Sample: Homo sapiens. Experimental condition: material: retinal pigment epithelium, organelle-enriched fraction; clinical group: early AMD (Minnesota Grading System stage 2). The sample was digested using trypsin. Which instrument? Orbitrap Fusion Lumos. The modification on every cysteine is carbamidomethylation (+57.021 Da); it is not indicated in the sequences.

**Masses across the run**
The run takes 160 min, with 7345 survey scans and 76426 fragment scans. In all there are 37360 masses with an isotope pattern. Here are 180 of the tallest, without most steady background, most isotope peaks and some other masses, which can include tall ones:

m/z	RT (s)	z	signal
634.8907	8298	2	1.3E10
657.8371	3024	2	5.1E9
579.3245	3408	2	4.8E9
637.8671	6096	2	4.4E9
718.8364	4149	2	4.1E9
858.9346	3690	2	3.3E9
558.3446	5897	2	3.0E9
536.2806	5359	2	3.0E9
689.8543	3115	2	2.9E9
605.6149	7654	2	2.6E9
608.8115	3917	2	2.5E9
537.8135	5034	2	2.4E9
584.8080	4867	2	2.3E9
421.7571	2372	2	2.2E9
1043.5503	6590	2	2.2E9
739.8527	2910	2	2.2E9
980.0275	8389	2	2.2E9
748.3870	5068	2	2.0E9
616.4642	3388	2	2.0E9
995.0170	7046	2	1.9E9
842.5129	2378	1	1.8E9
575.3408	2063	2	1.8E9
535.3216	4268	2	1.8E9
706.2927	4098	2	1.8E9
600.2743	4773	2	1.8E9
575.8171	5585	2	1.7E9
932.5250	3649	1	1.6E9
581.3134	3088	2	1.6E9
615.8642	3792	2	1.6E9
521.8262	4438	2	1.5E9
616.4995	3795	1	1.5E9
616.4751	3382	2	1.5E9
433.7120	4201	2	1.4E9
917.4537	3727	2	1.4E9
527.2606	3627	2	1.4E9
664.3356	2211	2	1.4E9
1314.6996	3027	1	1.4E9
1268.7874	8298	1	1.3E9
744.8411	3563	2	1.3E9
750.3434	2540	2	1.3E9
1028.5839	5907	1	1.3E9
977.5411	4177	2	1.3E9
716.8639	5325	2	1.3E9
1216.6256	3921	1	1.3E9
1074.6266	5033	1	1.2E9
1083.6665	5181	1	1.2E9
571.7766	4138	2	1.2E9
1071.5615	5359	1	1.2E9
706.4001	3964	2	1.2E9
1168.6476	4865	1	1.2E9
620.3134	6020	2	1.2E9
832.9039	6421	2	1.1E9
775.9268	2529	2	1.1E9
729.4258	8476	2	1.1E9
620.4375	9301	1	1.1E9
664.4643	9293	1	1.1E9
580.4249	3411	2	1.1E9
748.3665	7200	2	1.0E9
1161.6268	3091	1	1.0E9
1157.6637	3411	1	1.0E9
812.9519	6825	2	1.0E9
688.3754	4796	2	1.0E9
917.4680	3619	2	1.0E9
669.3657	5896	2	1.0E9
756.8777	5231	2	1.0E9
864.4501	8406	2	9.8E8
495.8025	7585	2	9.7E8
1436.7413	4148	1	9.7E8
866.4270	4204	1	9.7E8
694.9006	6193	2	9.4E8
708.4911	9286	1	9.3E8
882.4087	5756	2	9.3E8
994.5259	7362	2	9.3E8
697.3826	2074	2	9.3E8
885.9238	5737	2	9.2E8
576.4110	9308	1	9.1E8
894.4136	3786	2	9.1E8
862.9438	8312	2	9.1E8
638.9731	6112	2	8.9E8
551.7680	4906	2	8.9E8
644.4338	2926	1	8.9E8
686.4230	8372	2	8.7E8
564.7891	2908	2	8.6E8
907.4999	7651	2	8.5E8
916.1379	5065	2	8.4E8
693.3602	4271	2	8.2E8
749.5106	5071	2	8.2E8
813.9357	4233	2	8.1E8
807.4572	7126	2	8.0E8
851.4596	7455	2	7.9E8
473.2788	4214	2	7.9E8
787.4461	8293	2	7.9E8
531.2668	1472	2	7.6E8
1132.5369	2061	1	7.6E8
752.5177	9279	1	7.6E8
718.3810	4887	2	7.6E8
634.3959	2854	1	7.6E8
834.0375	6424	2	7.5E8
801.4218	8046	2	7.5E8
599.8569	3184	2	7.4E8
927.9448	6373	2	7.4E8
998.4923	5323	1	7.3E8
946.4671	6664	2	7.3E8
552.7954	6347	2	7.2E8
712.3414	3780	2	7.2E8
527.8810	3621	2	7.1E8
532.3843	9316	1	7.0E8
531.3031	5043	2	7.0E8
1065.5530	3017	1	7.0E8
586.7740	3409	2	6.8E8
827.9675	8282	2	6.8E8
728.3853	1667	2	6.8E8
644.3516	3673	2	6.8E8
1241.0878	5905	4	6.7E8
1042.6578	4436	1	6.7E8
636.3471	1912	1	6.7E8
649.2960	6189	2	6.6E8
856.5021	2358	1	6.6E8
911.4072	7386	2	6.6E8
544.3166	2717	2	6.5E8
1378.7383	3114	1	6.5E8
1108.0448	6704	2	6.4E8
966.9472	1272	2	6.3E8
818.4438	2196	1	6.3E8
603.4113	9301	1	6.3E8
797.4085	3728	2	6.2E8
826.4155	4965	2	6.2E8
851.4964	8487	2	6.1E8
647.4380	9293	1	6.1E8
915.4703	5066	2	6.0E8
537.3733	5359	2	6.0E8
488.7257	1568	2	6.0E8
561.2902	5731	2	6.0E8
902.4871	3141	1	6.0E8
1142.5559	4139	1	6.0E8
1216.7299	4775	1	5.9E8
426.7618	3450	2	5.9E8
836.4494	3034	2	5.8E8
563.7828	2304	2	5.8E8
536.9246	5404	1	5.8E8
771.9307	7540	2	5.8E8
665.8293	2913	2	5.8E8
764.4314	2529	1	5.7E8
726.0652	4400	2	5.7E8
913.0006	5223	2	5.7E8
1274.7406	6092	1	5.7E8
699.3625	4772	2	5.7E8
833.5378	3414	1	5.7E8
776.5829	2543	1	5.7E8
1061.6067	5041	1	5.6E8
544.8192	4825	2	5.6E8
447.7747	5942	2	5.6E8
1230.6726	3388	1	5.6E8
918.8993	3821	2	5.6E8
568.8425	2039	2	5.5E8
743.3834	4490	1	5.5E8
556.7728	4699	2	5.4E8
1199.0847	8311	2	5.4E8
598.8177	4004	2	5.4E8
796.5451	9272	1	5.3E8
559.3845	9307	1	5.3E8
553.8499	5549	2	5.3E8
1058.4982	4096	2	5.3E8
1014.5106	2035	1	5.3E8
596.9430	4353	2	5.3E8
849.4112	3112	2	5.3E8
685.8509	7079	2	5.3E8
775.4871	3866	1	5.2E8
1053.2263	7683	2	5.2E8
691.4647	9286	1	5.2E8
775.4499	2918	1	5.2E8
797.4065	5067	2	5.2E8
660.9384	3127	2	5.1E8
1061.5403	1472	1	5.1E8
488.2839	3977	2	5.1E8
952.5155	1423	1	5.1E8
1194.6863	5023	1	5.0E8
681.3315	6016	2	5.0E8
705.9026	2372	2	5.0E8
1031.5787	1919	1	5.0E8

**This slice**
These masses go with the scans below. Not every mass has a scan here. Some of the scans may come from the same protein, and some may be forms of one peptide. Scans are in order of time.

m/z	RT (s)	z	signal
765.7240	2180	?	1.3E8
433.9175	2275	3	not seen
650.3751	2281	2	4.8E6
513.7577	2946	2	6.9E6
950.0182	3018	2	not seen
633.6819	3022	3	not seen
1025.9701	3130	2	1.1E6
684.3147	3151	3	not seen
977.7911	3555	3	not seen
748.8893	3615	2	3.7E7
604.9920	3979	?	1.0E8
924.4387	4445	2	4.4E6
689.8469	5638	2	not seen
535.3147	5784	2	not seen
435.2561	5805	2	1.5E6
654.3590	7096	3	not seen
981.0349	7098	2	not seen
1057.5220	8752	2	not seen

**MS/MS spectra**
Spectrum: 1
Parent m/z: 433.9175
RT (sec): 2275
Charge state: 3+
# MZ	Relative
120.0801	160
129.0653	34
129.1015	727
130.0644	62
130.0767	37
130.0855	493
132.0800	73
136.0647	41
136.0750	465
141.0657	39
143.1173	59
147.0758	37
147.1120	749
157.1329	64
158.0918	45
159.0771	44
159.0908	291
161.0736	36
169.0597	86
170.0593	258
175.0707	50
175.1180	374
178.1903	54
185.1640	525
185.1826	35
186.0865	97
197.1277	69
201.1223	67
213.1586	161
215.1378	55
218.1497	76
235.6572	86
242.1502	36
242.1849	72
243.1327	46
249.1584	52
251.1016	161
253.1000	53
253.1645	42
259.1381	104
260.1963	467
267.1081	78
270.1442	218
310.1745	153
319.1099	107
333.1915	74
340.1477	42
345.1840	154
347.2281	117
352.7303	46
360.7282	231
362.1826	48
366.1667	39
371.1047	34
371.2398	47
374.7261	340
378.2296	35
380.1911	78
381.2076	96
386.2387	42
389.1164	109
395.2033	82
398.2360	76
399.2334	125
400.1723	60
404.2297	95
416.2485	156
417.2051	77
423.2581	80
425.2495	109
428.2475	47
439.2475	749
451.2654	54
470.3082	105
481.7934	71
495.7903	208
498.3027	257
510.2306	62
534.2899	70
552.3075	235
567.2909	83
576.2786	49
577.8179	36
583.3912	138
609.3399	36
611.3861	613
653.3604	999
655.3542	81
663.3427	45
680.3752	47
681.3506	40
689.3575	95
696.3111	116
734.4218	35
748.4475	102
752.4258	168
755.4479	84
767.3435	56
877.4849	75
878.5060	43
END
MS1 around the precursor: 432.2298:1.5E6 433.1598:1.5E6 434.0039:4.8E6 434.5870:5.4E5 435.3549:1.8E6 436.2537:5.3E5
ID: LREVLHELYK
Chance of being right: 99%
Could also be: none
Peak identities: {"y1 +K": 147.1120, "y2 +Y": 310.1745, "y3 +L": 423.2581, "y4 +E": 552.3075, "y5 +H": 689.3575, "y5++": 345.1840, "y7++ +VL": 451.2654, "b3 +LRE": 399.2334, "b4 +V": 498.3027, "b5 +L": 611.3861, "b6 +H": 748.4475, "b6++": 374.7261, "b7 +E": 877.4849, "b7++": 439.2475, "b8++ +L": 495.7903, "y1-H2O": 129.1015, "y1-NH3": 130.0855, "y2-NH3++": 147.0758, "y4-H2O": 534.2899, "b2-NH3": 253.1645, "a3": 371.2398, "a4": 470.3082, "a5": 583.3912, "prec-NH3+++": 428.2475, "int(LHE-H2O)": 362.1826, "int(LHE)": 380.1911, "immonium Y": 136.0750}

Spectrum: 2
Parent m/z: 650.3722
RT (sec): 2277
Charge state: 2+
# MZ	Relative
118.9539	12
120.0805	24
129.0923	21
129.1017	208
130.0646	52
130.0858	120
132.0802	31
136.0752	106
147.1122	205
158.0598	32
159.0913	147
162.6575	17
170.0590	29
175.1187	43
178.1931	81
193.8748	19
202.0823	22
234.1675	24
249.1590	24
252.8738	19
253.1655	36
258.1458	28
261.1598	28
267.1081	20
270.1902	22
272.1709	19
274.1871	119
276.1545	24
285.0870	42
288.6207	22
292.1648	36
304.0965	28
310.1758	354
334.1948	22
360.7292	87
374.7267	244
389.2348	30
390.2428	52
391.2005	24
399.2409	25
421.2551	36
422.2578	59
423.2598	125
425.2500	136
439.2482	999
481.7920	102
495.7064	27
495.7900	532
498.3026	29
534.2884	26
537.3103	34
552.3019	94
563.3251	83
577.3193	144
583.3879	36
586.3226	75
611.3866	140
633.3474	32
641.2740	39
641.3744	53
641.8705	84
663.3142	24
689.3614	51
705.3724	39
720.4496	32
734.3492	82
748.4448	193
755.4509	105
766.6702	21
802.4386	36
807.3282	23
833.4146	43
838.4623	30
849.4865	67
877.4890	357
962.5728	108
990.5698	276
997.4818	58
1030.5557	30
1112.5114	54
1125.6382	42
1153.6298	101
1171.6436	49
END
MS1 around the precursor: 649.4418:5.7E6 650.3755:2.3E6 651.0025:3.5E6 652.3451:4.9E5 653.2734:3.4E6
Same neutral mass as scan 1, in a different charge state and at about the same time. Recurring here: scan 1's b7, b7++, b8++, y1, y2, y3, y4 and y5.
ID: LREVLHELYK
Chance of being right: 99%
Could also be: none
Peak identities: {"y1 +K": 147.1122, "y2 +Y": 310.1758, "y3 +L": 423.2598, "y4 +E": 552.3019, "y5 +H": 689.3614, "y6 +L": 802.4386, "y8 +EV": 1030.5557, "b2 +LR": 270.1902, "b4 +EV": 498.3026, "b5 +L": 611.3866, "b6 +H": 748.4448, "b6++": 374.7267, "b7 +E": 877.4890, "b7++": 439.2482, "b8 +L": 990.5698, "b8++": 495.7900, "b9 +Y": 1153.6298, "b9++": 577.3193, "y1-H2O": 129.1017, "y1-NH3": 130.0858, "y2-H2O": 292.1648, "y4-H2O": 534.2884, "b2-NH3": 253.1655, "a5": 583.3879, "a6": 720.4496, "a8": 962.5728, "a9": 1125.6382, "prec-H2O++": 641.3744, "int(HE)": 267.1081, "immonium Y": 136.0752, "prec-H2O++ isotope": 641.8705}

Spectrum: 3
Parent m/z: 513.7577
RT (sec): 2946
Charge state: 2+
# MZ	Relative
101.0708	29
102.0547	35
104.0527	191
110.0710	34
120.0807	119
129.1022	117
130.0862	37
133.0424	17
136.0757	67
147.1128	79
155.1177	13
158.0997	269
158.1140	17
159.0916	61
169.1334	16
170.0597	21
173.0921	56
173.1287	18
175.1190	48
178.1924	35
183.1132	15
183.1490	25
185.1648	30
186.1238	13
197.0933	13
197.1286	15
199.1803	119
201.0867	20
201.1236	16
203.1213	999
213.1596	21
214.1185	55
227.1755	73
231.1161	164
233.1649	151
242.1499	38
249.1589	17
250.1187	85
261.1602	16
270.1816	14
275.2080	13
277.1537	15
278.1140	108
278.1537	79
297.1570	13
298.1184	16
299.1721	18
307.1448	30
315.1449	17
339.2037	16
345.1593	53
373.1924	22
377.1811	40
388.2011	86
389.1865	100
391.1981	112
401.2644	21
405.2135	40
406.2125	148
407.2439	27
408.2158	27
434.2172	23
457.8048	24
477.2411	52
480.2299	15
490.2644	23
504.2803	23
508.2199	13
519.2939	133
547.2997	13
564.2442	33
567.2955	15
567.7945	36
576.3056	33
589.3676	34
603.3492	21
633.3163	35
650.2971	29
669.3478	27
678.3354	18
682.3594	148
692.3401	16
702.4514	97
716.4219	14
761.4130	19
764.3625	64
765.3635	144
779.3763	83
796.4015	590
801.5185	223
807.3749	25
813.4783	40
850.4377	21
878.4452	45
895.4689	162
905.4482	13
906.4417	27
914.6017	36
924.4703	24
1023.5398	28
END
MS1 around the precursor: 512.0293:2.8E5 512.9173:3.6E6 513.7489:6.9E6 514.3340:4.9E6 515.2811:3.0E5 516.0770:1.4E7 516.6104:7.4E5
ID: MVNYIQMK
Chance of being right: 99%
Could also be: none
Peak identities: {"y1 +K": 147.1128, "y2 +M": 278.1537, "y3 +Q": 406.2125, "y4 +I": 519.2939, "y5 +Y": 682.3594, "y6 +N": 796.4015, "y7 +V": 895.4689, "b2 +MV": 231.1161, "b3 +N": 345.1593, "b4 +Y": 508.2199, "y1-H2O": 129.1022, "y1-NH3": 130.0862, "y3-H2O": 388.2011, "y3-NH3": 389.1865, "y6-NH3": 779.3763, "y7-NH3": 878.4452, "a2": 203.1213, "a4": 480.2299, "int(VN-CO)": 186.1238, "int(VN)": 214.1185, "int(IQ)": 242.1499, "int(YI-CO)": 249.1589, "int(NY-CO)": 250.1187, "int(YI)": 277.1537, "int(NY)": 278.1140, "int(IQM)": 373.1924, "int(VNY)": 377.1811, "int(NYI)": 391.1981, "int(YIQ)": 405.2135, "int(VNYI)": 490.2644, "immonium Q": 101.0708, "immonium M": 104.0527, "immonium Y": 136.0757}
Probably mixed in: AEWQVYKEEISR (3+), giving y1 175.1190, b2 201.0867, y4 504.2803, y5 633.3163, y6 761.4130, b7 905.4482, y8 1023.5398

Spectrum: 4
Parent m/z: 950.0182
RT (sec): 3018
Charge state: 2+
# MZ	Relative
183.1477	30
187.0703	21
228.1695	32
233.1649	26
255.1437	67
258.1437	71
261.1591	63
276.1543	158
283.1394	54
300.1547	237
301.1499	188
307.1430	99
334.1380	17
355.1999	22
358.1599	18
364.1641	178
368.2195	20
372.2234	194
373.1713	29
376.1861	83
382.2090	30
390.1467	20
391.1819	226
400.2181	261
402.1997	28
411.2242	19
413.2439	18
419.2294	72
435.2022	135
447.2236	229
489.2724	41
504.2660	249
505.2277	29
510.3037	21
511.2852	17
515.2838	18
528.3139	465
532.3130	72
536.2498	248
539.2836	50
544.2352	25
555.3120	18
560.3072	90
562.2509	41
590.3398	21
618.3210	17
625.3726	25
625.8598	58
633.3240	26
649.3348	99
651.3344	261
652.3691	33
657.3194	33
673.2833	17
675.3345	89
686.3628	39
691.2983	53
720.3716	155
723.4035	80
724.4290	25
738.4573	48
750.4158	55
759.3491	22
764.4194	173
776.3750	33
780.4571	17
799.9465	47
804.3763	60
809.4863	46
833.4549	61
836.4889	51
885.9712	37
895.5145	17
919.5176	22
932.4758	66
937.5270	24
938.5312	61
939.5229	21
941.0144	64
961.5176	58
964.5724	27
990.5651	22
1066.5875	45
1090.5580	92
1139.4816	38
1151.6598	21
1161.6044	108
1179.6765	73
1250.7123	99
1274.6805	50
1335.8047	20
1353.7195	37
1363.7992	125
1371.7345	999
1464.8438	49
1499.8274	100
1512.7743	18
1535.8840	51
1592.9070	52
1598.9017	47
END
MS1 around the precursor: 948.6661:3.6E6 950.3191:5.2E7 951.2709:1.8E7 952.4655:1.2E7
ID: KGDVKPLAEQIAITAGCK
Chance of being right: 99%
Could also be: none
Peak identities: {"y2 +CK": 307.1430, "y3 +G": 364.1641, "y4 +A": 435.2022, "y5 +T": 536.2498, "y6 +I": 649.3348, "y7 +A": 720.3716, "y8 +I": 833.4549, "y9 +Q": 961.5176, "y10 +E": 1090.5580, "y11 +A": 1161.6044, "y12 +L": 1274.6805, "y13 +P": 1371.7345, "y13++": 686.3628, "y14 +K": 1499.8274, "y14++": 750.4158, "y15 +V": 1598.9017, "y15++": 799.9465, "y17++ +GD": 885.9712, "b3 +KGD": 301.1499, "b4 +V": 400.2181, "b5 +K": 528.3139, "b6 +P": 625.3726, "b7 +L": 738.4573, "b8 +A": 809.4863, "b9 +E": 938.5312, "b10 +Q": 1066.5875, "b11 +I": 1179.6765, "b11++": 590.3398, "b12 +A": 1250.7123, "b12++": 625.8598, "b13 +I": 1363.7992, "b14 +T": 1464.8438, "b15 +A": 1535.8840, "b16 +G": 1592.9070, "y13-H2O": 1353.7195, "b3-H2O": 283.1394, "b4-H2O": 382.2090, "b5-H2O": 510.3037, "b5-NH3": 511.2852, "a4": 372.2234, "a13": 1335.8047, "prec-H2O++": 941.0144, "int(VK)": 228.1695, "int(TAGC)": 390.1467, "int(PLAE)": 411.2242, "int(PLAEQ)": 539.2836, "int(PLAEQI)": 652.3691}

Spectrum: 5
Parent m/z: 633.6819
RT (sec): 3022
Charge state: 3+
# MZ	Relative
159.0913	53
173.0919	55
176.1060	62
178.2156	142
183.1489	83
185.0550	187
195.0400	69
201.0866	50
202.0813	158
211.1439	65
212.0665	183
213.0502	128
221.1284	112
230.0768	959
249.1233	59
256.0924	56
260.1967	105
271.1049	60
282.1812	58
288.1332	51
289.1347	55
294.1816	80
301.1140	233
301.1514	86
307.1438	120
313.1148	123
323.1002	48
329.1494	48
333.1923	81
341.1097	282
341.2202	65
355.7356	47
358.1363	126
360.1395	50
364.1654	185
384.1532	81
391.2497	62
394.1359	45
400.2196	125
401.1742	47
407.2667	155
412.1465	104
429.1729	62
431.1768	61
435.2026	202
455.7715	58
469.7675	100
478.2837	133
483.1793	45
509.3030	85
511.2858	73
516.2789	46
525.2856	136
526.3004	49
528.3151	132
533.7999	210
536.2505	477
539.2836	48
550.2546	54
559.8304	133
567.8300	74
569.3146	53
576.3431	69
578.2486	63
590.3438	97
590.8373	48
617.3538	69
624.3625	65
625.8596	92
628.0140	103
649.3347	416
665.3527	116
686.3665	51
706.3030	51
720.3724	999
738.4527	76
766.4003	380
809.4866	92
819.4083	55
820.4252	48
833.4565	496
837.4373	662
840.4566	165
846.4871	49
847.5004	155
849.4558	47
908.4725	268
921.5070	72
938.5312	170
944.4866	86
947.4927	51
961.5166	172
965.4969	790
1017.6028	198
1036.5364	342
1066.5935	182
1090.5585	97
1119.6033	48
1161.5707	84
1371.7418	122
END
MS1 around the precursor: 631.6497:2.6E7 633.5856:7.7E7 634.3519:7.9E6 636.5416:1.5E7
The same neutral mass as scan 4, in a different charge state and at about the same time. The peaks in common include that scan's y5, y6, y7, y8, y9, y10, y13 and y13++.
ID: KGDVKPLAEQIAITAGCK
Chance of being right: 99%
Could also be: none
Peak identities: {"y2 +CK": 307.1438, "y3 +G": 364.1654, "y4 +A": 435.2026, "y5 +T": 536.2505, "y6 +I": 649.3347, "y7 +A": 720.3724, "y8 +I": 833.4565, "y9 +Q": 961.5166, "y10 +E": 1090.5585, "y13 +PLA": 1371.7418, "y13++": 686.3665, "b3 +KGD": 301.1514, "b4 +V": 400.2196, "b5 +K": 528.3151, "b7 +PL": 738.4527, "b8 +A": 809.4866, "b9 +E": 938.5312, "b9++": 469.7675, "b10 +Q": 1066.5935, "b10++": 533.7999, "b11++ +I": 590.3438, "b12++ +A": 625.8596, "y2-H2O": 289.1347, "y9-NH3": 944.4866, "b5-NH3": 511.2858, "b9-NH3": 921.5070, "b10-NH3++": 525.2856, "prec-NH3+++": 628.0140, "int(PLA)": 282.1812, "int(PLAEQ)": 539.2836}
Probably mixed in: DNAGAATEEFIK (2+), giving b2 230.0768, y2 260.1967, b3 301.1140, b4 358.1363, y3 407.2667, b5 429.1729, y5 665.3527, y6 766.4003, y7 837.4373, y8 908.4725, y9 965.4969, y10 1036.5364

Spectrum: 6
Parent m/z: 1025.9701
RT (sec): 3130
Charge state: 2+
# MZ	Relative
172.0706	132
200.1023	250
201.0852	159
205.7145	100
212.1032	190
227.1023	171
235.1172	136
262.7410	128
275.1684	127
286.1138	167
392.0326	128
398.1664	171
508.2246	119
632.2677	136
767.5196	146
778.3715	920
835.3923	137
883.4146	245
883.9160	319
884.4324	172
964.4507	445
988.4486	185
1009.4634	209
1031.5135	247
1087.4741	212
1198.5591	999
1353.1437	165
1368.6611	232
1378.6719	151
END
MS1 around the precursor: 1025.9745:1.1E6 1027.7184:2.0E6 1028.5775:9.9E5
ID: NGNPNGEGLPHWPEYNQK
Chance of being right: 90%
Could also be: none
Peak identities: {"y2 +QK": 275.1684, "y6": 778.3715, "y7 +W": 964.4507, "y9 +PH": 1198.5591, "y11 +GL": 1368.6611, "y15++": 883.4146, "b2 +NG": 172.0706, "b3 +N": 286.1138, "b11": 1087.4741, "int(NP)": 212.1032, "int(PE)": 227.1023, "int(PH)": 235.1172, "int(PNGE)": 398.1664, "int(PEYNQ)": 632.2677, "y15++ isotope": 883.9160}

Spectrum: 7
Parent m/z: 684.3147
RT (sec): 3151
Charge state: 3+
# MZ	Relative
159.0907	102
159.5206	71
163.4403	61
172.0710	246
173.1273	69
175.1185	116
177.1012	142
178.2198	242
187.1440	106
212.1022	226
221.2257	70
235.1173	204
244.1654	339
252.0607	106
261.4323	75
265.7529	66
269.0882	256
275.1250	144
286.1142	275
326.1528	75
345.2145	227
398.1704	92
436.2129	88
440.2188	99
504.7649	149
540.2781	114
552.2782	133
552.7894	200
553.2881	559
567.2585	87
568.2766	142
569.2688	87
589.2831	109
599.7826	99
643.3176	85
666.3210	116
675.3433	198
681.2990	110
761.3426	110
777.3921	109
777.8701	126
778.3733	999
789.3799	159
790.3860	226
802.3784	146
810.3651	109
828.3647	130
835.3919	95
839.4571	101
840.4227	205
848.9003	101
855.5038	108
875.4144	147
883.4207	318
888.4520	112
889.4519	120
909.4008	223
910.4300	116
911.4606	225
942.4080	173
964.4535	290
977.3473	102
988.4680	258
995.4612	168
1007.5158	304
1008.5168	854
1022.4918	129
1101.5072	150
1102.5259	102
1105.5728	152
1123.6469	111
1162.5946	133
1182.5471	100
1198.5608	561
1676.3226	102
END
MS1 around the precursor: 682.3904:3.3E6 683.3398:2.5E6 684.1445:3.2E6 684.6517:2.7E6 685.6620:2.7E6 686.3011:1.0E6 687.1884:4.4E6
The same neutral mass as scan 6, at another charge and at about the same time. The peaks in common include scan 6's b2, b3, y6, y7, y9 and y15++.
ID: NGNPNGEGLPHWPEYNQK
Chance of being right: 90%
Could also be: none
Peak identities: {"y4": 552.2782, "y6 +PE": 778.3733, "y7 +W": 964.4535, "y8 +H": 1101.5072, "y9 +P": 1198.5608, "y9++": 599.7826, "y13++": 777.8701, "y15++ +PN": 883.4207, "y15+++": 589.2831, "b2 +NG": 172.0710, "b3 +N": 286.1142, "y6-NH3": 761.3426, "b3-NH3": 269.0882, "immonium W": 159.0907}

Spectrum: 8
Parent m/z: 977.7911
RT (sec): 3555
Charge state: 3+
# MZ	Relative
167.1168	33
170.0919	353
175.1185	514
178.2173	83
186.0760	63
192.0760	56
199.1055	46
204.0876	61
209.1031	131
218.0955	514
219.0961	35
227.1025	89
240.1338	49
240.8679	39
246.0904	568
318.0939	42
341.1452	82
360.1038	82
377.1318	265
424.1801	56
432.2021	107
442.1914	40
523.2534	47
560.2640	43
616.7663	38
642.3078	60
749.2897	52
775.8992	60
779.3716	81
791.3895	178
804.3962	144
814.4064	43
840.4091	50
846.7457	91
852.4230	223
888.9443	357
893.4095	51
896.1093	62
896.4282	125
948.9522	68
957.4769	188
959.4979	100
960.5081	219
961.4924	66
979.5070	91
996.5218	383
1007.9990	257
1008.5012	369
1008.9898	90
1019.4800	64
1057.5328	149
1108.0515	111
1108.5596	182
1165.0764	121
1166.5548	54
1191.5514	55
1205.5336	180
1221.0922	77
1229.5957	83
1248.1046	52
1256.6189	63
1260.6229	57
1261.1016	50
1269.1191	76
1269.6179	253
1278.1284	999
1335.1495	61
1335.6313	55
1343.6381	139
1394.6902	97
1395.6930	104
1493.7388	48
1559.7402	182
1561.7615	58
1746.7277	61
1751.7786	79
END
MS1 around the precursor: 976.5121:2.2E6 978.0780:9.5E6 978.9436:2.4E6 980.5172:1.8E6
ID: NMMPENTVTHPERPWDQGGITHLDR
Chance of being right: 99%
Could also be: none
Peak identities: {"y1 +R": 175.1185, "y9": 996.5218, "y12 +PWD": 1394.6902, "y13++ +R": 775.8992, "y14++ +E": 840.4091, "y15++ +P": 888.9443, "y16++ +H": 957.4769, "y17++ +T": 1007.9990, "y18++ +V": 1057.5328, "y19++ +T": 1108.0515, "y20++ +N": 1165.0764, "y21++ +E": 1229.5957, "y22++ +P": 1278.1284, "y22+++": 852.4230, "y23++ +M": 1343.6381, "b2 +NM": 246.0904, "b3 +M": 377.1318, "y4-NH3": 523.2534, "y9-NH3": 979.5070, "y16-NH3++": 948.9522, "y21-NH3++": 1221.0922, "y22-H2O++": 1269.1191, "y22-NH3++": 1269.6179, "y23-NH3++": 1335.1495, "b3-NH3": 360.1038, "a2": 218.0955, "int(PE)": 227.1025, "int(PEN)": 341.1452, "int(PENT)": 442.1914, "int(PENTVT)": 642.3078, "a2 isotope": 219.0961, "y17++ isotope": 1008.5012, "y19++ isotope": 1108.5596, "y12 isotope": 1395.6930}
Probably mixed in: AHFDYDPSDDPYVPCR (2+), giving b2 209.1031, y3 432.2021, b6 749.2897, y6 791.3895, y10 1205.5336

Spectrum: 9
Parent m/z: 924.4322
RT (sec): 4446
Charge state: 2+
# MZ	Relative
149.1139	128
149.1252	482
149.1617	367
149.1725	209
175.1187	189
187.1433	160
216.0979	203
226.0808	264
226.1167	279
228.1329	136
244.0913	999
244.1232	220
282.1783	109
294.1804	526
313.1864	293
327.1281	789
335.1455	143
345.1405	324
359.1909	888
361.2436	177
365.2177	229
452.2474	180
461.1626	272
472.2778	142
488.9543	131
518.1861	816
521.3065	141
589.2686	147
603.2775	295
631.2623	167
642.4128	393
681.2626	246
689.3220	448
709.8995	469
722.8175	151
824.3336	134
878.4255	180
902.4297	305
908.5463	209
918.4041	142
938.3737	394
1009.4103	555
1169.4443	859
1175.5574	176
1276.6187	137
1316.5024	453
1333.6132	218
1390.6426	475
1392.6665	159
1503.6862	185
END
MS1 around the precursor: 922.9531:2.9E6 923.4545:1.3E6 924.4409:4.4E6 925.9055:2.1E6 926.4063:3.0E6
ID: NETLGGTCLNVGCIPS[Formyl]K
Chance of being right: 90%
Could also be: none
Peak identities: {"y3 +PS[Formyl]K": 359.1909, "y4 +I": 472.2778, "y6 +GC": 689.3220, "y8 +NV": 902.4297, "y10 +CL": 1175.5574, "y11 +T": 1276.6187, "y12 +G": 1333.6132, "y13 +G": 1390.6426, "b2 +NE": 244.0913, "b3 +T": 345.1405, "b2-H2O": 226.0808, "b3-H2O": 327.1281, "a2": 216.0979, "int(LGG)": 228.1329}

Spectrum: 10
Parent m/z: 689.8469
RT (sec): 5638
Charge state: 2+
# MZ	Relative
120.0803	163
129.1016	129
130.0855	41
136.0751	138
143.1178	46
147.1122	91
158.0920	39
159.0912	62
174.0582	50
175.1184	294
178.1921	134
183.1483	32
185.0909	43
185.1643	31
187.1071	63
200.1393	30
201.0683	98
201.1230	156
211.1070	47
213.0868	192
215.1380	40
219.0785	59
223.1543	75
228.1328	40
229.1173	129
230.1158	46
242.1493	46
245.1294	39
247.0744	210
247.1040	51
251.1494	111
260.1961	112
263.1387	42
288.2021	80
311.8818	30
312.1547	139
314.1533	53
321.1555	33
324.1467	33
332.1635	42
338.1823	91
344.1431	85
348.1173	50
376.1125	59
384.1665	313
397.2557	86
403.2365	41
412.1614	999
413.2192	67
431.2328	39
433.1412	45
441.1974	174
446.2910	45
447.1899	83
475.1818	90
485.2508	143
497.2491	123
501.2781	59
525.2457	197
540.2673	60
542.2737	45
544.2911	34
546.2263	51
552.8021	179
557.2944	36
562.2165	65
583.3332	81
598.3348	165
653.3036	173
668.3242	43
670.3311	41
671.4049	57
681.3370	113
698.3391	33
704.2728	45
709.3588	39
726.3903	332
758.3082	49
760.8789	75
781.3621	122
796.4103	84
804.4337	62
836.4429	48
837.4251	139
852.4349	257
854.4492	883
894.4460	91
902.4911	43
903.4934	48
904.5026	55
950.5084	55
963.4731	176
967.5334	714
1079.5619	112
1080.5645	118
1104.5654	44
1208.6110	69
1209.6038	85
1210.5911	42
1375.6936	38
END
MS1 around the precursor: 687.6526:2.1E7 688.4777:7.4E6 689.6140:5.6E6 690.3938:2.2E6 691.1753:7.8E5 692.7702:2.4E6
ID: [Gln->pyro-Glu]-QYHLQQLFYR
Chance of being right: 99%
Could also be: none
Peak identities: {"y1 +R": 175.1184, "y2 +Y": 338.1823, "y3 +F": 485.2508, "y4 +L": 598.3348, "y5 +Q": 726.3903, "y6 +Q": 854.4492, "y7 +L": 967.5334, "y8++ +H": 552.8021, "b3 +[Gln->pyro-Glu]-QYH": 412.1614, "b4 +L": 525.2457, "b5 +Q": 653.3036, "b6 +Q": 781.3621, "b7 +L": 894.4460, "y1-NH3": 158.0920, "y2-NH3": 321.1555, "y6-NH3": 837.4251, "y7-NH3": 950.5084, "y8-NH3++": 544.2911, "a3": 384.1665, "a4": 497.2491, "prec-NH3++": 681.3370, "int(HL-CO)": 223.1543, "int(LQ)": 242.1493, "int(HL)": 251.1494, "int(YHLQ)": 542.2737, "immonium F": 120.0803, "immonium Y": 136.0751}

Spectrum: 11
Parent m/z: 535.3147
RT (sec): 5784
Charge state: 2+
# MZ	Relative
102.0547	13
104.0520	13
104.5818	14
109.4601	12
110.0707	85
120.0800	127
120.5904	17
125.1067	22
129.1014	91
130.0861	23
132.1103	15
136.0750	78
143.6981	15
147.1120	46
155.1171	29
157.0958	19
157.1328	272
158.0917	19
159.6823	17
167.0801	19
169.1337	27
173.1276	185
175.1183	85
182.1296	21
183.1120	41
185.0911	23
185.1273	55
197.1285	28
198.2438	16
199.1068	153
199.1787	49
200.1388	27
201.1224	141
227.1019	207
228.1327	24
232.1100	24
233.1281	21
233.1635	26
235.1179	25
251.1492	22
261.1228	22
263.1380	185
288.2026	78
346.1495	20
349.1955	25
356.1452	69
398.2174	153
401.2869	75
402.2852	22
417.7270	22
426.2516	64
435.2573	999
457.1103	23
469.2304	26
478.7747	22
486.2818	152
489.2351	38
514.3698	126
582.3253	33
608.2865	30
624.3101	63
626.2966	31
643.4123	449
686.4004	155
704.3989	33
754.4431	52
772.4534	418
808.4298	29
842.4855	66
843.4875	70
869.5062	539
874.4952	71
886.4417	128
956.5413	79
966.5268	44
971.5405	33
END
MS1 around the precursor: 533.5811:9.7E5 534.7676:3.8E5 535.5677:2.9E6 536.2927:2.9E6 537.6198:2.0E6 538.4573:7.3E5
ID: LSPEELLLR
Chance of being right: 99%
Could also be: none
Peak identities: {"y1 +R": 175.1183, "y2 +L": 288.2026, "y3 +L": 401.2869, "y4 +L": 514.3698, "y5 +E": 643.4123, "y6 +E": 772.4534, "y7 +P": 869.5062, "y7++": 435.2573, "y8 +S": 956.5413, "y8++": 478.7747, "b2 +LS": 201.1224, "y1-NH3": 158.0917, "y6-H2O": 754.4431, "y7-H2O++": 426.2516, "b2-H2O": 183.1120, "a2": 173.1276, "int(SP-CO)": 157.0958, "int(SP-H2O)": 167.0801, "int(SP)": 185.0911, "int(PE-CO)": 199.1068, "int(PE)": 227.1019, "int(PEE)": 356.1452, "int(PEEL)": 469.2304, "immonium E": 102.0547}

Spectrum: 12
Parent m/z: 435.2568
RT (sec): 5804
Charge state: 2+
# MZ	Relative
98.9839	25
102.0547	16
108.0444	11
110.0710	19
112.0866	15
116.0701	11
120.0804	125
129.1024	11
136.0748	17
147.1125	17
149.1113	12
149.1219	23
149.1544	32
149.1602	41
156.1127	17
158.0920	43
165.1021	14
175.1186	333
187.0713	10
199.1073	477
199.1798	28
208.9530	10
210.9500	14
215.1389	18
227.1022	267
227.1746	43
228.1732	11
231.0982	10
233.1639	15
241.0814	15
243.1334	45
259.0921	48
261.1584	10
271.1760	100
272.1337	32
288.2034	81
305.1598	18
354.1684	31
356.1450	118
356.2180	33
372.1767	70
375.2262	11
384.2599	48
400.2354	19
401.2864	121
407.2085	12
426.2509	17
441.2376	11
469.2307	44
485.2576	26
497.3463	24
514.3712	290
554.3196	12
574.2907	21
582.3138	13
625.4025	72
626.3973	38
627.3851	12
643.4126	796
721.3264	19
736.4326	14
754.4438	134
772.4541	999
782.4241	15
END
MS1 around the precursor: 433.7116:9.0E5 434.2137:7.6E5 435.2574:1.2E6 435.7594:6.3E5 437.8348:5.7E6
Relative to scan 11, the neutral mass is about 200.12 Da lighter. Shared peaks include that scan's y1, y2, y3, y4, y5 and y6.
ID: PEELLLR
Chance of being right: 90%
Could also be: PEEILLR - 5%
Leucine and isoleucine cannot be told apart here.
Peak identities (first sequence): {"y1 +R": 175.1186, "y2 +L": 288.2034, "y3 +L": 401.2864, "y4 +L": 514.3712, "y5 +E": 643.4126, "y6 +E": 772.4541, "b2 +PE": 227.1022, "b3 +E": 356.1450, "b4 +L": 469.2307, "b5 +L": 582.3138, "y1-NH3": 158.0920, "y2-NH3": 271.1760, "y3-NH3": 384.2599, "y4-NH3": 497.3463, "y5-H2O": 625.4025, "y6-H2O": 754.4438, "a2": 199.1073, "a5": 554.3196, "prec-H2O++": 426.2509, "int(LL-CO)": 199.1798, "int(EL-CO)": 215.1389, "int(LL)": 227.1746, "int(EE-CO)": 231.0982, "int(EE-H2O)": 241.0814, "int(EL)": 243.1334, "int(EE)": 259.0921, "int(EEL-H2O)": 354.1684, "int(ELL)": 356.2180, "int(EEL)": 372.1767, "int(EELL)": 485.2576, "immonium E": 102.0547, "immonium R-NH3": 112.0866}

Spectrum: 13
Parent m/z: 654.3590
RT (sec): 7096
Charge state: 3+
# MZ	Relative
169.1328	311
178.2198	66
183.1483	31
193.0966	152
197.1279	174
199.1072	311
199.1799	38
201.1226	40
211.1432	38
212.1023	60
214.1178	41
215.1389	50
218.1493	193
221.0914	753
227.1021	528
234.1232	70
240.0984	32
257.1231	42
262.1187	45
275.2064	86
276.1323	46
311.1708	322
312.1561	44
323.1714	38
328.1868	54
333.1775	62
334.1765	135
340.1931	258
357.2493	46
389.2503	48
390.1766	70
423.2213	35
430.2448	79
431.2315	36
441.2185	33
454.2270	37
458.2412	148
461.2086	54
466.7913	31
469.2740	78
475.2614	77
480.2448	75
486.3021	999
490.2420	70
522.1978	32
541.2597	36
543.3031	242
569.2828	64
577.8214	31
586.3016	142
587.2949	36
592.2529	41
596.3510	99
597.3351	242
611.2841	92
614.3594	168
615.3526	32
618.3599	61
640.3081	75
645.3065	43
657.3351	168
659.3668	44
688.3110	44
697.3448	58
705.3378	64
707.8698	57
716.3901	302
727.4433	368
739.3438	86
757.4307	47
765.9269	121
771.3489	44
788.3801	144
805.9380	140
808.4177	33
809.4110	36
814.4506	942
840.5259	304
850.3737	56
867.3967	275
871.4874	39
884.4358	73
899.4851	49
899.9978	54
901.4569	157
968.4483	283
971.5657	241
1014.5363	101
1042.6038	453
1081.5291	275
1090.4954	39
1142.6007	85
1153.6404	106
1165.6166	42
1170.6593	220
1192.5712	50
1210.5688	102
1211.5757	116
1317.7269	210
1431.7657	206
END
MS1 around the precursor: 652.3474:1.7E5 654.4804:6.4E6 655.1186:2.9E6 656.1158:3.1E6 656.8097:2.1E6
ID: YGLPVNFQAMLLQPNKK
Chance of being right: 99%
Could also be: none
Peak identities: {"y2 +KK": 275.2064, "y3 +N": 389.2503, "y4 +P": 486.3021, "y5 +Q": 614.3594, "y6 +L": 727.4433, "y7 +L": 840.5259, "y8 +M": 971.5657, "y9 +A": 1042.6038, "y10 +Q": 1170.6593, "y11 +F": 1317.7269, "y11++": 659.3668, "y12 +N": 1431.7657, "y12++": 716.3901, "y13++ +V": 765.9269, "y14++ +P": 814.4506, "y14+++": 543.3031, "b2 +YG": 221.0914, "b3 +L": 334.1765, "b4 +P": 431.2315, "y4-NH3": 469.2740, "y5-NH3": 597.3351, "y10-NH3": 1153.6404, "y12-NH3++": 707.8698, "y14-NH3++": 805.9380, "b8-H2O": 901.4569, "a2": 193.0966, "int(PV-CO)": 169.1328, "int(LP-CO)": 183.1483, "int(PV)": 197.1279, "int(LP)": 211.1432, "int(PN)": 212.1023, "int(VN)": 214.1178, "int(NF-CO)": 234.1232, "int(NF)": 262.1187, "int(FQ)": 276.1323, "int(PVN)": 311.1708, "int(NFQ)": 390.1766, "int(PVNF)": 458.2412, "int(PVNFQA)": 657.3351}

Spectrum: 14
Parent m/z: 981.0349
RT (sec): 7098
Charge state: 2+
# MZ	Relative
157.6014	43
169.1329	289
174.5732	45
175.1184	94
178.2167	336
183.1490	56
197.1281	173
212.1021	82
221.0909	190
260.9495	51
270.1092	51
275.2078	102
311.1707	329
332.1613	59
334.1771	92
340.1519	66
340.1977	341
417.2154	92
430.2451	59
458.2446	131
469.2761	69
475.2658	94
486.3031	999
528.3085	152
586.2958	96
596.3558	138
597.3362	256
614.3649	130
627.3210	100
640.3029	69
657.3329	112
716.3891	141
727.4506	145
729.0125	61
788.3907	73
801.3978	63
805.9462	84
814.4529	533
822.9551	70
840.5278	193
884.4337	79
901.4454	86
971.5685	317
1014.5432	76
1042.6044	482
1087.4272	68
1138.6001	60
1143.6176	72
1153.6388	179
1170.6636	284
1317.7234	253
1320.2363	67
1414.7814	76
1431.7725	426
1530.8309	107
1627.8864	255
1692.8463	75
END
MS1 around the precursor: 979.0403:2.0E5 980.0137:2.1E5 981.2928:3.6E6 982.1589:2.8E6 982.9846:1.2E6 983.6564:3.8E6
The same neutral mass as scan 13, in a different charge state and at about the same time. Recurring here: that scan's y7, y8, y9, y10, y11, y12, y12++ and y14++.
ID: YGLPVNFQAMLLQPNKK
Chance of being right: 99%
Could also be: none
Peak identities: {"y2 +KK": 275.2078, "y4 +PN": 486.3031, "y5 +Q": 614.3649, "y6 +L": 727.4506, "y7 +L": 840.5278, "y8 +M": 971.5685, "y9 +A": 1042.6044, "y10 +Q": 1170.6636, "y11 +F": 1317.7234, "y12 +N": 1431.7725, "y12++": 716.3891, "y13 +V": 1530.8309, "y14 +P": 1627.8864, "y14++": 814.4529, "b2 +YG": 221.0909, "b3 +L": 334.1771, "y4-NH3": 469.2761, "y5-NH3": 597.3362, "y10-NH3": 1153.6388, "y14-NH3++": 805.9462, "b6-NH3": 627.3210, "b8-H2O": 901.4454, "int(PV-CO)": 169.1329, "int(PV)": 197.1281, "int(PN)": 212.1021, "int(PVN)": 311.1707, "int(PNK)": 340.1977, "int(PVNFQ)": 586.2958, "int(PVNFQA)": 657.3329}

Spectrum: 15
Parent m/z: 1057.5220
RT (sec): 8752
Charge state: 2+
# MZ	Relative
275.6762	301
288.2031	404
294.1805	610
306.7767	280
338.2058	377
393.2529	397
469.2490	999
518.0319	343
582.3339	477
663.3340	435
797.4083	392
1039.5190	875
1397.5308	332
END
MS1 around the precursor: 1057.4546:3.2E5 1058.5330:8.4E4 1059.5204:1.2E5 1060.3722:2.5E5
ID: unknown

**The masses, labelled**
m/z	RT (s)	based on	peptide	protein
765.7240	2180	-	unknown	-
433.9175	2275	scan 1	LREVLHELYK	ATP6V1C1
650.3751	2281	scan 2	LREVLHELYK	ATP6V1C1
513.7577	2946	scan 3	MVNYIQMK	TWF2
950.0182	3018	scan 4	KGDVKPLAEQIAITAGCK	CES1
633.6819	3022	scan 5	KGDVKPLAEQIAITAGCK	CES1
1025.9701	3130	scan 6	NGNPNGEGLPHWPEYNQK	CES1
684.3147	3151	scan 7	NGNPNGEGLPHWPEYNQK	CES1
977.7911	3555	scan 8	NMMPENTVTHPERPWDQGGITHLDR	POMGNT2
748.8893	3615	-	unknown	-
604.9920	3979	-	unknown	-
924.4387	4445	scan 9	NETLGGTCLNVGCIPS[Formyl]K	DLD
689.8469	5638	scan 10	[Gln->pyro-Glu]-QYHLQQLFYR	SLC39A6
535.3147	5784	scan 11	LSPEELLLR	LCP1 (or a close relative)
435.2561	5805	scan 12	PEELLLR	LCP1 (or a close relative)
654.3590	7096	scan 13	YGLPVNFQAMLLQPNKK	ATP6V1C1
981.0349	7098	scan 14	YGLPVNFQAMLLQPNKK	ATP6V1C1
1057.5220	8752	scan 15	unknown	-

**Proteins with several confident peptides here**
- Scans 1, 2, 13 and 14: 2 peptides of V-type proton ATPase subunit C 1 (ATP6V1C1, P21283). These scans cover residues 310-326 and 331-340 of its 382 residues.
- Scans 4, 5, 6 and 7: 2 peptides of Liver carboxylesterase 1 (CES1, P23141). These scans cover residues 258-275 and 506-523 of its 567 residues.
- Scans 11 and 12: 2 peptides of Plastin-2 (LCP1, P13796). These scans cover residues 264-272 of its 627 residues. Each could also come from a close relative.